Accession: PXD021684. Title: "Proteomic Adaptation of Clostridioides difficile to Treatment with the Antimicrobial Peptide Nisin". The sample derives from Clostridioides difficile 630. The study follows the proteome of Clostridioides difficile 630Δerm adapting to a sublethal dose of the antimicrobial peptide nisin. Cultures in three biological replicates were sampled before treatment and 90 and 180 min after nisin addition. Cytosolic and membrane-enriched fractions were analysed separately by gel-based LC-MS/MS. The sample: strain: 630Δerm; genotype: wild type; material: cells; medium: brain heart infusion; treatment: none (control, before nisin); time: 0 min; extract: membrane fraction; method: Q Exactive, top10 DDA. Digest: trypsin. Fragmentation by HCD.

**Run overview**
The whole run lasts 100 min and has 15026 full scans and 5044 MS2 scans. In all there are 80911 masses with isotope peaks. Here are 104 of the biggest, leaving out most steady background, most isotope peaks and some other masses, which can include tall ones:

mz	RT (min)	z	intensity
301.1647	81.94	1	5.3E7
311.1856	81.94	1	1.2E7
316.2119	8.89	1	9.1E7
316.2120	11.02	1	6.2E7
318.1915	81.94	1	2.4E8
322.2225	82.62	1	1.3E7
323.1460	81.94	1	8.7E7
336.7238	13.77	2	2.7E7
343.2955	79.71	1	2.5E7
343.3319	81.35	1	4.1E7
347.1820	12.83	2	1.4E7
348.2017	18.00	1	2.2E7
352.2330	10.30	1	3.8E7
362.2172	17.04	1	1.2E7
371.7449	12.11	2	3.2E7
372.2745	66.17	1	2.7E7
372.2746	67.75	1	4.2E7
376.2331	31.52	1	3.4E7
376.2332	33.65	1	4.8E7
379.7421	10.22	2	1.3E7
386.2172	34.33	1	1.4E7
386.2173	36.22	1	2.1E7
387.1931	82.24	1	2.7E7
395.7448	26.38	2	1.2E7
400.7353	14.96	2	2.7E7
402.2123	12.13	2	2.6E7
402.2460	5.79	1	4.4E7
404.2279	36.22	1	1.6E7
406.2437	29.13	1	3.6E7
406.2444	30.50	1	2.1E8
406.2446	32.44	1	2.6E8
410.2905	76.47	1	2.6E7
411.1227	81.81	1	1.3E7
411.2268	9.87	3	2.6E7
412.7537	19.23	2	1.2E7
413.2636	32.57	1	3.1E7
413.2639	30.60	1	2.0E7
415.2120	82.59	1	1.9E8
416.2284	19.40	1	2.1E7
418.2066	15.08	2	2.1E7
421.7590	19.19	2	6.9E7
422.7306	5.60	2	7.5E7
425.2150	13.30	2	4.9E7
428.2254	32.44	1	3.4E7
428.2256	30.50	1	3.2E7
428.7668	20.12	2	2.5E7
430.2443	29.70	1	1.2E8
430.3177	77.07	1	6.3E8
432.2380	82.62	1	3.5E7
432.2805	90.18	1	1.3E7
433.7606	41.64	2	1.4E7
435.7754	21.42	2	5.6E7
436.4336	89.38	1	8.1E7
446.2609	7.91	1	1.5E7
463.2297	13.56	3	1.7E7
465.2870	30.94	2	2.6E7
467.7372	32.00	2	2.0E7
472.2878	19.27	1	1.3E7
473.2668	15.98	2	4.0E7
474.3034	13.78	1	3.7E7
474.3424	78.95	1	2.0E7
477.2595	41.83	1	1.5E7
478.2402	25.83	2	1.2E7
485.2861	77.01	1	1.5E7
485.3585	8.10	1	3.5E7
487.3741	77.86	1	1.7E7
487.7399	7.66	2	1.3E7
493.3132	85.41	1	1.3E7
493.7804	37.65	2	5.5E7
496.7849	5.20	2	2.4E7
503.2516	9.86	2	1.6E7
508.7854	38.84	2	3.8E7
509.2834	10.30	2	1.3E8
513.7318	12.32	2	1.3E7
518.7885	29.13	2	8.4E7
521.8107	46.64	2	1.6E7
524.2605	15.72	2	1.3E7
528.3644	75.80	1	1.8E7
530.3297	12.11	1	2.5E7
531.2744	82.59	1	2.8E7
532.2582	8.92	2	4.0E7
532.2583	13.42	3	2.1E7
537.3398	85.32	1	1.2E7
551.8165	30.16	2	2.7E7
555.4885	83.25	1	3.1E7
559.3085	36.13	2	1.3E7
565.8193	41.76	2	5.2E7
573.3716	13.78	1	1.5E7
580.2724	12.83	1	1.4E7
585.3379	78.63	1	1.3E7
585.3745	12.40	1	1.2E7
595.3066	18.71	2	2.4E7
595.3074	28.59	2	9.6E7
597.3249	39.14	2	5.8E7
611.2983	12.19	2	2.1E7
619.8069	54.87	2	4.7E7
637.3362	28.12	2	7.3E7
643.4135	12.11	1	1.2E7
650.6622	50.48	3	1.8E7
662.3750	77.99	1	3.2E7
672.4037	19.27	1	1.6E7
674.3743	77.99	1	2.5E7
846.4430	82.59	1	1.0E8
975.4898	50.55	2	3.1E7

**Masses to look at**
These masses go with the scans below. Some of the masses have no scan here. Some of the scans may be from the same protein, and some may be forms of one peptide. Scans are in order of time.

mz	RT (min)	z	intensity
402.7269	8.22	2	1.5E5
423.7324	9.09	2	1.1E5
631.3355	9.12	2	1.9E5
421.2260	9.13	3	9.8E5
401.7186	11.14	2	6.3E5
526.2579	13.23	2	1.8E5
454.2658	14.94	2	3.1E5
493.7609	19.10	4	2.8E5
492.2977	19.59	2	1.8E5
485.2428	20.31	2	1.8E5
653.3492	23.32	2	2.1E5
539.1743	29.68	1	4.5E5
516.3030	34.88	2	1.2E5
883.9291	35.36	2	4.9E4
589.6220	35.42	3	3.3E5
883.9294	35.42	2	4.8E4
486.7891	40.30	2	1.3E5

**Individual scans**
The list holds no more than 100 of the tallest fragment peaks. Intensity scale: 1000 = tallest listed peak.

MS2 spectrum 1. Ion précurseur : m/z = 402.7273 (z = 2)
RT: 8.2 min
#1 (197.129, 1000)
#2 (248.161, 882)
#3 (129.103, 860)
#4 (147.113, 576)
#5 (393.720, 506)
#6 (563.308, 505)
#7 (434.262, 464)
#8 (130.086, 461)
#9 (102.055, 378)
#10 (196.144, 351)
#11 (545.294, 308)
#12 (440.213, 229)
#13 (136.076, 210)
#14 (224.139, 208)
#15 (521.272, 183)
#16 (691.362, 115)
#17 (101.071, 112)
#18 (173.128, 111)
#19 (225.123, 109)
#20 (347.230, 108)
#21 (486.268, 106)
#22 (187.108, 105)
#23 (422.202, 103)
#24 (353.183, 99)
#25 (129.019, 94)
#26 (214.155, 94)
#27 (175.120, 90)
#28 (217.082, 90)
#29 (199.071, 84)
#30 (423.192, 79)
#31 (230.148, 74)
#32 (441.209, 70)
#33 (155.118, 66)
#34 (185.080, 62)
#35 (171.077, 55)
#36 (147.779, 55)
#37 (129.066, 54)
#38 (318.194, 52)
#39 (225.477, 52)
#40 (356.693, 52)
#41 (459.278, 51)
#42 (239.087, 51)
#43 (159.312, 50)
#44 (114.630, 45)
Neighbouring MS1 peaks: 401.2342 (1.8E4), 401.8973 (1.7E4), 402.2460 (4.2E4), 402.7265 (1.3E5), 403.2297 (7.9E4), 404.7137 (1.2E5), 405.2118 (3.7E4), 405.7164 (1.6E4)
Interpreted peaks:
mz,ion
101.071,a1
102.055,imm(E)
129.103,y1-H2O
130.086,y1-NH3
147.113,y1
187.108,internal SV
199.071,internal ES-H2O
214.155,a2
217.082,internal ES
224.139,b2-H2O
225.123,b2-NH3
230.148,y2-H2O
248.161,y2
347.230,y3
353.183,b3-H2O
393.720,precursor-H2O(2+)
434.262,y4
440.213,b4-H2O
545.294,y5-H2O
563.308,y5
Proposed peptide: QLESVTK (95%)
Source protein: Cell wall binding protein cwp2 (cwp2, Q183M5)

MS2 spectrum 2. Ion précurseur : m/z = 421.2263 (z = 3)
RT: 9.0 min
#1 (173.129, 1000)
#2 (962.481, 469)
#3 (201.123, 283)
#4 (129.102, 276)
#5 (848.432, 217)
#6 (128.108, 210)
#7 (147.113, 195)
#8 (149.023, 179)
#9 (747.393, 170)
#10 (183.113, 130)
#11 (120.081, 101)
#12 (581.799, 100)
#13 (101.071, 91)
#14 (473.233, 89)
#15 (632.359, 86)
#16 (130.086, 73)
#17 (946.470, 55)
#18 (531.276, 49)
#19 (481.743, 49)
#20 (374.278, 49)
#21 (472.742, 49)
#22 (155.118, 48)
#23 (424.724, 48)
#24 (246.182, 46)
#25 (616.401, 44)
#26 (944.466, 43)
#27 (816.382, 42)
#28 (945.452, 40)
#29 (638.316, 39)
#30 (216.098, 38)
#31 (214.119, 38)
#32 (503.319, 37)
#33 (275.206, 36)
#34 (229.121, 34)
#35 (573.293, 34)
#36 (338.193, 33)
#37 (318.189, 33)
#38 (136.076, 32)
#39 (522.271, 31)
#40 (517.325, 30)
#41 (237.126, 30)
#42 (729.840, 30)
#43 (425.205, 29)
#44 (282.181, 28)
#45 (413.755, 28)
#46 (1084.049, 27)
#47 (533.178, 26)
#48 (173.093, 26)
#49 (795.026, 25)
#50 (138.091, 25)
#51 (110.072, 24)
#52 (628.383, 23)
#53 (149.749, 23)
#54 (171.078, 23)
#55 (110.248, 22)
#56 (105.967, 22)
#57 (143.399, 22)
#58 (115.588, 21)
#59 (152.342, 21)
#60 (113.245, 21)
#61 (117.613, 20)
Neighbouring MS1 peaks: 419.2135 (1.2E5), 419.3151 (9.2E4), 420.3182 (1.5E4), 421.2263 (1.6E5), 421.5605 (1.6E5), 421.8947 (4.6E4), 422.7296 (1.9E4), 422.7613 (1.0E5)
Interpreted peaks:
mz,ion
129.102,y1-H2O
130.086,y1-NH3
147.113,y1
173.129,a2
183.113,b2-H2O
201.123,b2
214.119,internal VN
216.098,internal NT
246.182,y2
282.181,b3-H2O
374.278,y3
424.724,y7(2+)
472.742,y8-H2O(2+)
473.233,y8-NH3(2+)
481.743,y8(2+)
503.319,y4
522.271,y9-H2O(2+)
531.276,y9(2+)
573.293,y10-NH3(2+)
581.799,y10(2+)
632.359,y5
747.393,y6
848.432,y7
944.466,y8-H2O
945.452,y8-NH3
962.481,y8
Proposed peptide: VTVNTDEEKVK (99%)
Source protein: Membrane protein (CD630_10850, Q18AT7)

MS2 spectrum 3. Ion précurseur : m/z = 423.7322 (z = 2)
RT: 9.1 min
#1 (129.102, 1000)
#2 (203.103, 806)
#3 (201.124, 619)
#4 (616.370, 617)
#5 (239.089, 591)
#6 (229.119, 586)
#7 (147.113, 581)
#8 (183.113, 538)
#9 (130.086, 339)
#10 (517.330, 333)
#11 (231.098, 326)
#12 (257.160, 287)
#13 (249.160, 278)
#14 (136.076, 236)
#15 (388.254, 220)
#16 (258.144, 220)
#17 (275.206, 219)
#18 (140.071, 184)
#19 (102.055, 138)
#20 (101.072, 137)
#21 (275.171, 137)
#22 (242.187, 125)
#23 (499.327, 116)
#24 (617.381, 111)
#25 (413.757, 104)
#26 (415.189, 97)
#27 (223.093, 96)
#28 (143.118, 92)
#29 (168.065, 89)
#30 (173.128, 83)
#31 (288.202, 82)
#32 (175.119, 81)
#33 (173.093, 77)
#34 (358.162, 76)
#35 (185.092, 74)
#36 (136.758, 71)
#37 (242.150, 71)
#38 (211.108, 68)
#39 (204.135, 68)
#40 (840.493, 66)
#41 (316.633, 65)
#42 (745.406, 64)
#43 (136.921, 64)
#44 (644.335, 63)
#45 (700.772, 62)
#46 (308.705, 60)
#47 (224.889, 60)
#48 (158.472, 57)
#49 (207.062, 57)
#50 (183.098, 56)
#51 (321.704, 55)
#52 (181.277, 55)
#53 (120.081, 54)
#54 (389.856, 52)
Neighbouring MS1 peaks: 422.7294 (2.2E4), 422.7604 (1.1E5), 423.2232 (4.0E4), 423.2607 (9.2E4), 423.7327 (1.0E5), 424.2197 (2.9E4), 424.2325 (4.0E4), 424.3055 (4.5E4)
Interpreted peaks:
mz,ion
101.072,imm(Q)
102.055,imm(E)
129.102,y1-H2O
130.086,y1-NH3
147.113,y1
203.103,a2
231.098,b2
257.160,y2-H2O
258.144,y2-NH3
275.171,y2
358.162,internal EVE
388.254,y3
616.370,y5
745.406,y6
Proposed peptide: TEVEIQK (85%)
Source protein: ABC-type transport system, multidrug-family ATP-binding protein/permease (CD630_10180, Q18AL8)

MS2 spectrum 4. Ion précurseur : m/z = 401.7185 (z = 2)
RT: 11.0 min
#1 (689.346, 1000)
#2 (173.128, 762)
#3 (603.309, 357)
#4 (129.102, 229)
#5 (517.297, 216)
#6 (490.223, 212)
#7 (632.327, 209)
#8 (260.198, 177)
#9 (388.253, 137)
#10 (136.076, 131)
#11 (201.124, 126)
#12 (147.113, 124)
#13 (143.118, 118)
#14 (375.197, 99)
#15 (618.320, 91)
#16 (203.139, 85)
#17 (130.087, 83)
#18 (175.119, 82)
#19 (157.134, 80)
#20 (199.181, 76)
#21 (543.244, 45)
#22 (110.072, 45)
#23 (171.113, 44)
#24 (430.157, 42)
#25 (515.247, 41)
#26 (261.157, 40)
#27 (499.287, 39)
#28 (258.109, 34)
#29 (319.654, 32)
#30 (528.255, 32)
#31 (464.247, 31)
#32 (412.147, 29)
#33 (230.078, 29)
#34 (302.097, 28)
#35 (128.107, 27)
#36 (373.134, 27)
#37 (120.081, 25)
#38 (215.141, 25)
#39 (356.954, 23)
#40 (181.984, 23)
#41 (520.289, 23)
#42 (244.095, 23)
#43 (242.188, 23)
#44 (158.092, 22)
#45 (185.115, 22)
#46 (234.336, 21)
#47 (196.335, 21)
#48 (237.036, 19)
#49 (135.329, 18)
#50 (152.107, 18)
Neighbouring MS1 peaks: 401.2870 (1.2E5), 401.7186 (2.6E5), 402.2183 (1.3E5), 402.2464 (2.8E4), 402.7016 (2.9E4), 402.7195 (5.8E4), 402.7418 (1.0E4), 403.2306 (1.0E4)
Interpreted peaks:
mz,ion
129.102,y1-H2O
130.087,y1-NH3
143.118,a2
147.113,y1
171.113,b2
242.188,y2-H2O
258.109,internal EGA
260.198,y2
302.097,internal GDE
373.134,internal DEGA
388.253,y4
499.287,y5-H2O
515.247,a6
517.297,y5
543.244,b6
632.327,y6
689.346,y7
Proposed peptide: LGDEGALK (90%)

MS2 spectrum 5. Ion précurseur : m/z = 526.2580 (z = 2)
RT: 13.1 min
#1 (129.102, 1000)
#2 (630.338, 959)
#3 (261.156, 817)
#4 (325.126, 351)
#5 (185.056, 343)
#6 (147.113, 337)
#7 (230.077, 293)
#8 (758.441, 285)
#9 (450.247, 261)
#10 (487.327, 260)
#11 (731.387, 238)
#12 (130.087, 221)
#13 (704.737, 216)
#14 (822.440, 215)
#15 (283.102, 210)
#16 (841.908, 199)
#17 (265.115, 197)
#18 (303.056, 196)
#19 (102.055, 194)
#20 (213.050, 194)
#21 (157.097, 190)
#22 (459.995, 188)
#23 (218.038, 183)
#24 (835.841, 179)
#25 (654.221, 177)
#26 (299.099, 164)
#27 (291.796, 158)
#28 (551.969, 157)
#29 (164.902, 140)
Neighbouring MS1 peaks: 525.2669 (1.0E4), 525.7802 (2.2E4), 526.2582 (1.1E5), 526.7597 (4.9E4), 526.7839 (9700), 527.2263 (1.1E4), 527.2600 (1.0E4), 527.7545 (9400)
Interpreted peaks:
mz,ion
129.102,y1-H2O
130.087,y1-NH3
147.113,y1
213.050,b2-NH3
230.077,b2
261.156,y2
299.099,b3-H2O
487.327,y4
758.441,y7-CH4SO
822.440,y7
Proposed peptide: DNSTM(ox)ILNK (85%)
Source protein: Phosphoesterase (CD630_11230, Q18AY0)

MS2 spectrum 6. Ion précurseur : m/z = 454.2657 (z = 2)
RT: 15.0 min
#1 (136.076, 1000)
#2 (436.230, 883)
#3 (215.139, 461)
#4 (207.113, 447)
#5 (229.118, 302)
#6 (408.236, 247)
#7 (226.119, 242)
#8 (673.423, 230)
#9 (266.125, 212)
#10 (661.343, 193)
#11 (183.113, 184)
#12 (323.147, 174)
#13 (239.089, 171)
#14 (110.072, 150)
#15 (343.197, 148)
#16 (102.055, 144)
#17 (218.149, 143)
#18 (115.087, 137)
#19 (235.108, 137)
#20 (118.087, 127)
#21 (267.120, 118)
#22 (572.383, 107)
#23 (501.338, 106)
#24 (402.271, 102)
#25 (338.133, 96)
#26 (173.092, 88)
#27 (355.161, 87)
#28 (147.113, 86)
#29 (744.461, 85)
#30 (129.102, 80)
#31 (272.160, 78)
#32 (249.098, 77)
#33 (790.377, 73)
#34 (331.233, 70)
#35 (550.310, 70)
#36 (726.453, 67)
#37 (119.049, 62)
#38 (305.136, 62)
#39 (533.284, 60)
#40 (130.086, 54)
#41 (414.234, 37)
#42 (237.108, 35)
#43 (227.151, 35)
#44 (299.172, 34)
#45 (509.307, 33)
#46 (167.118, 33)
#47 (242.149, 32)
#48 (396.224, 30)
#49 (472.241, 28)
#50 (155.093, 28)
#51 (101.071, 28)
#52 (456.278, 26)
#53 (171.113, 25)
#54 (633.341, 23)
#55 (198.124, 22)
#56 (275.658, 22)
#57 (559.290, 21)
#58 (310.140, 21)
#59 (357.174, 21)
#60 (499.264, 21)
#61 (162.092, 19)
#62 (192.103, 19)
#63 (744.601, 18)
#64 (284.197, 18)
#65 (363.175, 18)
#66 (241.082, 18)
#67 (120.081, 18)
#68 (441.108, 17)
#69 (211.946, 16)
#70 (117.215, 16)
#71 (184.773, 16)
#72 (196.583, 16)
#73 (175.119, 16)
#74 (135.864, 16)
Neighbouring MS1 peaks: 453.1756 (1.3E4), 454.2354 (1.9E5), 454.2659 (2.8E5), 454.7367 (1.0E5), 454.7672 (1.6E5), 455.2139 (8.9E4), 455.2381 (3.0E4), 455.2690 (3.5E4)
Interpreted peaks:
mz,ion
129.102,y1-H2O
130.086,y1-NH3
136.076,imm(Y)
147.113,y1
207.113,a2
218.149,y2
235.108,b2
242.149,internal AVA
272.160,internal TAV
284.197,internal VAI
331.233,y3
343.197,internal ATAV
402.271,y4
501.338,y5
559.290,b6-H2O
572.383,y6
673.423,y7
726.453,y8-H2O
744.461,y8
Proposed peptide: YATAVAIAK (99%)
Source protein: Cell wall binding protein cwp2 (cwp2, Q183M5)

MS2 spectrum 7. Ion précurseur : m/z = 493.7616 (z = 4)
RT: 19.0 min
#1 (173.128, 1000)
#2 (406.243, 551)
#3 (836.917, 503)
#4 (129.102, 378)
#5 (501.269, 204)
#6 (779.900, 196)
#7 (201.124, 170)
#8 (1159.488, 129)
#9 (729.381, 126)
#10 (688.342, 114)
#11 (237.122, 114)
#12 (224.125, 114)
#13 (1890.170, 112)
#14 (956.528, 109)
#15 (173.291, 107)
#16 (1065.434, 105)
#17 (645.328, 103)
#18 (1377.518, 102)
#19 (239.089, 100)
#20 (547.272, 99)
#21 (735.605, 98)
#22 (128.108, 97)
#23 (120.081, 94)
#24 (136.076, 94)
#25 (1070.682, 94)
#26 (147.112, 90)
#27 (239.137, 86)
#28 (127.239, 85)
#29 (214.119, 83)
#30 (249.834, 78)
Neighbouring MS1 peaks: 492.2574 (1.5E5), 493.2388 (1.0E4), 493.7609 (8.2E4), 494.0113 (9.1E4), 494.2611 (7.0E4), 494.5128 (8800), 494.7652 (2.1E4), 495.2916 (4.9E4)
Against scan 2, this peptide measures about 710.36 Da heavier. The peaks in common include that scan's b2 and y1. Shifted by that mass, divided by the ion's charge: scan 2's y2 to 956.528 (y8 here), y7(2+) to 779.900 (y13(2+) here), y8(2+) to 836.917 (y14(2+) here).
Interpreted peaks:
mz,ion
129.102,y1-H2O
147.112,y1
173.128,a2
201.124,b2
214.119,internal VN
501.269,y4
729.381,y6
779.900,y13(2+)
836.917,y14(2+)
956.528,y8
Proposed peptide: VTVNTDEEKVKDLPEQK (90%)
Source protein: Membrane protein (CD630_10850, Q18AT7)

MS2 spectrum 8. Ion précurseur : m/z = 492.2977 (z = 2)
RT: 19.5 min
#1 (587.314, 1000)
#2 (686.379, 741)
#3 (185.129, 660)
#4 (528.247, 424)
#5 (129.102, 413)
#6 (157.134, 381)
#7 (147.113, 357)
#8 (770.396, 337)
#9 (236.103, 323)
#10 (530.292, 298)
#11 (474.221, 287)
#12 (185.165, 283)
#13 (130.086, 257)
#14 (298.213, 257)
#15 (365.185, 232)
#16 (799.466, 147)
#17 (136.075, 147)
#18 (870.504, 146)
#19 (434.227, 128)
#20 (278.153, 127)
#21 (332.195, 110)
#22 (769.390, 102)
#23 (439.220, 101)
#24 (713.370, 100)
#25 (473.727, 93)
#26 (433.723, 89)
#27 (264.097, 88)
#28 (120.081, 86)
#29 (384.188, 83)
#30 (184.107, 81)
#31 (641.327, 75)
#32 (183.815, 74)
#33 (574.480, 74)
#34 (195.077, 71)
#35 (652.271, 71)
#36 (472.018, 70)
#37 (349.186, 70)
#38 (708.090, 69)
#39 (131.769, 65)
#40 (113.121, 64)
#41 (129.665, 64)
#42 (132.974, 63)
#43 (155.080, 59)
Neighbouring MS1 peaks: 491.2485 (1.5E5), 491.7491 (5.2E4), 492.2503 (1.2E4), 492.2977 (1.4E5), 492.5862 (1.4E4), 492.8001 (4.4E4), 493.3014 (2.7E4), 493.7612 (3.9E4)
Interpreted peaks:
mz,ion
129.102,y1-H2O
130.086,y1-NH3
147.113,y1
155.080,internal GP
157.134,a2
185.129,b2
298.213,b3
332.195,y4
384.188,internal PTGAG
530.292,y6
587.314,y7
686.379,y8
799.466,y9
870.504,y10
Proposed peptide: IAIVGPTGAGK (99%)
Source protein: ABC-type transport system, multidrug-family ATP-binding protein/permease (CD630_10180, Q18AL8)

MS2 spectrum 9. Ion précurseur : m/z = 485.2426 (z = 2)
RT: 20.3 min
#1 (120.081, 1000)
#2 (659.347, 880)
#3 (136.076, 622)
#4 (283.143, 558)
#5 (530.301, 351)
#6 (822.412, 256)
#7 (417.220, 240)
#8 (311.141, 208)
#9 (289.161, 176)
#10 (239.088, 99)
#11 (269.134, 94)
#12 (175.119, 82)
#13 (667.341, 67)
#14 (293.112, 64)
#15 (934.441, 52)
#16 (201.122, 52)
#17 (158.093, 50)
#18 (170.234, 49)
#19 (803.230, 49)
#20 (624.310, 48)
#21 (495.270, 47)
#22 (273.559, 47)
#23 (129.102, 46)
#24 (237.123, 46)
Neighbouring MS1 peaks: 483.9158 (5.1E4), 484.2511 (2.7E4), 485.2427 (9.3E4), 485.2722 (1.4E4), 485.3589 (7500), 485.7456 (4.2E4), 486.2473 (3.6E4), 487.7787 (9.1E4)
Interpreted peaks:
mz,ion
120.081,imm(F)
136.076,imm(Y)
158.093,y1-NH3
175.119,y1
283.143,a2
289.161,y3
293.112,internal YE
311.141,b2
417.220,y4
530.301,y5
659.347,y6
822.412,y7
Proposed peptide: FYEIQGGR (99%)
Source protein: ABC-type transport system, multidrug-family ATP-binding protein/permease (CD630_10180, Q18AL8)

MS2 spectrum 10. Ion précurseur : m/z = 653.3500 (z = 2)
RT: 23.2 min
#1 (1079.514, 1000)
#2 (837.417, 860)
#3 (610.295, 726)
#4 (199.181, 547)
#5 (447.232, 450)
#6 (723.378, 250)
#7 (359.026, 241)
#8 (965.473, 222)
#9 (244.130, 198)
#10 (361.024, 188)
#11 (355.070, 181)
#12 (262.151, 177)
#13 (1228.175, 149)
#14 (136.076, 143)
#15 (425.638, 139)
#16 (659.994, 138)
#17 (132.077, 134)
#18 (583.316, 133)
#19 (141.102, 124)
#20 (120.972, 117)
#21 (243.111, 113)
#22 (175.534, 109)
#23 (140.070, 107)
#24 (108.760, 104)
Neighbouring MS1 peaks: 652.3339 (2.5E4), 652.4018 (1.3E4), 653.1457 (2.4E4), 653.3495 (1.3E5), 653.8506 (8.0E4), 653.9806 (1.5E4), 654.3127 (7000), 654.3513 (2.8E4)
Interpreted peaks:
mz,ion
136.076,imm(Y)
199.181,a2
243.111,internal NQ
262.151,y2
447.232,y4
583.316,b5
610.295,y5
723.378,y6
837.417,y7
965.473,y8
1079.514,y9
Proposed peptide: ILNQNLYNASR (99%)
Source protein: ABC-type transport system, multidrug-family ATP-binding protein/permease (CD630_10180, Q18AL8)

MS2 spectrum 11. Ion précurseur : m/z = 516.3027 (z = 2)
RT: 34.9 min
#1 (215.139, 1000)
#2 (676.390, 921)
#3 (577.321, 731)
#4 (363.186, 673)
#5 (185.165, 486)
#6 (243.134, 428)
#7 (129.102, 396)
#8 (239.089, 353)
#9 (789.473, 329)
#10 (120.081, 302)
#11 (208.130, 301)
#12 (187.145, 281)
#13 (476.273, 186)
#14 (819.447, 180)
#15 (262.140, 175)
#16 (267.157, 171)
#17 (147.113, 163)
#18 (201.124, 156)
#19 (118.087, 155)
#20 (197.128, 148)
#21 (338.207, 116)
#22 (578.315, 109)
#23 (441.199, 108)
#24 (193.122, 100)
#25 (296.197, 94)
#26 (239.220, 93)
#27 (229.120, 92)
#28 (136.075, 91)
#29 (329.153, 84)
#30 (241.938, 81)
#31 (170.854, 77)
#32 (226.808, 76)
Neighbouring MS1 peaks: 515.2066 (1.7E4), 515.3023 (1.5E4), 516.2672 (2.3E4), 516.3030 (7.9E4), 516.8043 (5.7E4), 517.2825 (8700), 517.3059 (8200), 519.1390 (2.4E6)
Interpreted peaks:
mz,ion
129.102,y1-H2O
147.113,y1
201.124,internal VT
215.139,a2
243.134,b2
262.140,y2
338.207,b3-H2O
363.186,y3
476.273,y4
577.321,y5
676.390,y6
789.473,y7
Proposed peptide: ELIVTITDK (99%)
Source protein: Cell wall binding protein cwp2 (cwp2, Q183M5)

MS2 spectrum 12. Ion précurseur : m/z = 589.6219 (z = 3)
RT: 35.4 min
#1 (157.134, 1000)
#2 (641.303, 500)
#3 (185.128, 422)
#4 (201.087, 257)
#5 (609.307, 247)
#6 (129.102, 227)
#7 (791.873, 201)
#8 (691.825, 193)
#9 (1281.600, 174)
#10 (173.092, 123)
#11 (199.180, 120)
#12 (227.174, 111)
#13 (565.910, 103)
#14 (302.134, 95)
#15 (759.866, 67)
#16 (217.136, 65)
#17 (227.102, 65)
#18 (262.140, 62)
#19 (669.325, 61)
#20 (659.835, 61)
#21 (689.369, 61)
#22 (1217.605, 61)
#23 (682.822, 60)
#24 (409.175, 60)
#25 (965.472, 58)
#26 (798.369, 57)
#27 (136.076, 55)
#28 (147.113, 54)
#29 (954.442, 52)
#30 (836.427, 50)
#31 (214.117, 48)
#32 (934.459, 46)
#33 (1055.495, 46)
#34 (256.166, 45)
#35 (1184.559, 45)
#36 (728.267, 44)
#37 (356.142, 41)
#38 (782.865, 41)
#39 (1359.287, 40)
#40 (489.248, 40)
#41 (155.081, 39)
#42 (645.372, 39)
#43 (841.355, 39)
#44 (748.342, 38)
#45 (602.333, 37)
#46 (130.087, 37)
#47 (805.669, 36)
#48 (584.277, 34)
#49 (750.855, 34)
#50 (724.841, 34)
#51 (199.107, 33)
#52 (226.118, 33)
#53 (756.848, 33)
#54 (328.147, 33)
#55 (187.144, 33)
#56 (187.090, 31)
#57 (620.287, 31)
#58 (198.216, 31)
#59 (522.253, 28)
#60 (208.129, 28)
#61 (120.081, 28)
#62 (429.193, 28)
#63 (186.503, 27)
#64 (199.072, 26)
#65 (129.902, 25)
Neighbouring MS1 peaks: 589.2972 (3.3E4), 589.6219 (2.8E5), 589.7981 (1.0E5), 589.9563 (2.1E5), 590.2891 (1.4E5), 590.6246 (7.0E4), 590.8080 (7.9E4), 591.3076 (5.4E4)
Interpreted peaks:
mz,ion
120.081,imm(F)
129.102,y1-H2O
130.087,y1-NH3
147.113,y1
157.134,a2
173.092,internal AE-CO
185.128,b2
199.107,internal TP
201.087,internal AE
227.102,internal PE
256.166,b3
262.140,y2
302.134,internal AET
328.147,internal ETP
356.142,internal PEE
409.175,y3
522.253,y4
609.307,y10-CH4SO(2+)
641.303,y10(2+)
669.325,y5
682.822,y11-H2O(2+)
691.825,y11(2+)
759.866,y13-CH4SO(2+)
782.865,y13-H2O(2+)
791.873,y13(2+)
798.369,y6
1055.495,y8
1184.559,y9
1217.605,y10-CH4SO
1281.600,y10
Proposed peptide: ALAETPEEKEFLM(ox)DK (99%)
Source protein: Membrane protein (CD630_10850, Q18AT7)

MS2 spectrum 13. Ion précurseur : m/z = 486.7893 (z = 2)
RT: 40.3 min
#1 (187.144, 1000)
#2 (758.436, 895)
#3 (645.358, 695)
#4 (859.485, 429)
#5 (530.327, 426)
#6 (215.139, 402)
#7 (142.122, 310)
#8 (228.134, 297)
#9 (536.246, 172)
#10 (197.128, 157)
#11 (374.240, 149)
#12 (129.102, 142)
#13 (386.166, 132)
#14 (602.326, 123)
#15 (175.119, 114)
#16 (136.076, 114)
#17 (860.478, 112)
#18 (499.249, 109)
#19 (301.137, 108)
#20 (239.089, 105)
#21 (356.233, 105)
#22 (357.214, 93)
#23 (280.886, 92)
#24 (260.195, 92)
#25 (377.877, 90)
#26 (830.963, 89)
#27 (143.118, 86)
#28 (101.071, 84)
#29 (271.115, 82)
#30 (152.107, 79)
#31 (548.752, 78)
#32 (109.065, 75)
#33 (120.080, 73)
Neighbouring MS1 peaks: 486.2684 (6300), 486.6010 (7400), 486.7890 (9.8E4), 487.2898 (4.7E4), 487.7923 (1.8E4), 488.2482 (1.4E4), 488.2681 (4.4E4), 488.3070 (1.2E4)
Interpreted peaks:
mz,ion
129.102,y1-H2O
187.144,a2
197.128,b2-H2O
215.139,b2
228.134,internal NI
260.195,y2
357.214,y3-NH3
374.240,y3
386.166,internal DGVN
530.327,y5
645.358,y6
758.436,y7
859.485,y8
Proposed peptide: ITIDGVNIK (99%)
Source protein: ABC-type transport system, multidrug-family ATP-binding protein/permease (CD630_10180, Q18AL8)

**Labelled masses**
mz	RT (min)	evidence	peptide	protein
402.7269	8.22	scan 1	QLESVTK	cwp2
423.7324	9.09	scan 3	TEVEIQK	ABC-type transport system, multidrug-family ATP-binding protein/permease (Q18AL8)
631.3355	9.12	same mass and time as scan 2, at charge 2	VTVNTDEEKVK	Membrane protein (Q18AT7)
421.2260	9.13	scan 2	VTVNTDEEKVK	Membrane protein (Q18AT7)
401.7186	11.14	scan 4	LGDEGALK	-
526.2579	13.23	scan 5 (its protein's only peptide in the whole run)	DNSTM(ox)ILNK	Phosphoesterase (Q18AY0) (rests on one peptide)
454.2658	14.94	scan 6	YATAVAIAK	cwp2
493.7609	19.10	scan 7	VTVNTDEEKVKDLPEQK	Membrane protein (Q18AT7)
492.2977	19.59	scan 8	IAIVGPTGAGK	ABC-type transport system, multidrug-family ATP-binding protein/permease (Q18AL8)
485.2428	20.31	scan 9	FYEIQGGR	ABC-type transport system, multidrug-family ATP-binding protein/permease (Q18AL8)
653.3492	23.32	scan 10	ILNQNLYNASR	ABC-type transport system, multidrug-family ATP-binding protein/permease (Q18AL8)
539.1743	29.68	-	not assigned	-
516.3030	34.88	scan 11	ELIVTITDK	cwp2
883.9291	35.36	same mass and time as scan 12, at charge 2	ALAETPEEKEFLM(ox)DK	Membrane protein (Q18AT7)
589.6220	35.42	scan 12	ALAETPEEKEFLM(ox)DK	Membrane protein (Q18AT7)
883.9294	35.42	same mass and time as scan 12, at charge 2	ALAETPEEKEFLM(ox)DK	Membrane protein (Q18AT7)
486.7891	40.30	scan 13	ITIDGVNIK	ABC-type transport system, multidrug-family ATP-binding protein/permease (Q18AL8)

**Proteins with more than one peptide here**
- Scans 1, 6 and 11: 3 peptides of Cell wall binding protein cwp2 (cwp2, Q183M5). These scans cover residues 98-106, 332-340 and 417-423 of its 623 residues.
- Scans 2, 7 and 12: 3 peptides of Membrane protein (CD630_10850, Q18AT7). These scans cover residues 183-199 and 353-367 of its 395 residues.
- Scans 3, 8, 9, 10 and 13: 5 peptides of ABC-type transport system, multidrug-family ATP-binding protein/permease (CD630_10180, Q18AL8). These scans cover residues 263-273, 404-414, 424-440 and 546-552 of its 620 residues.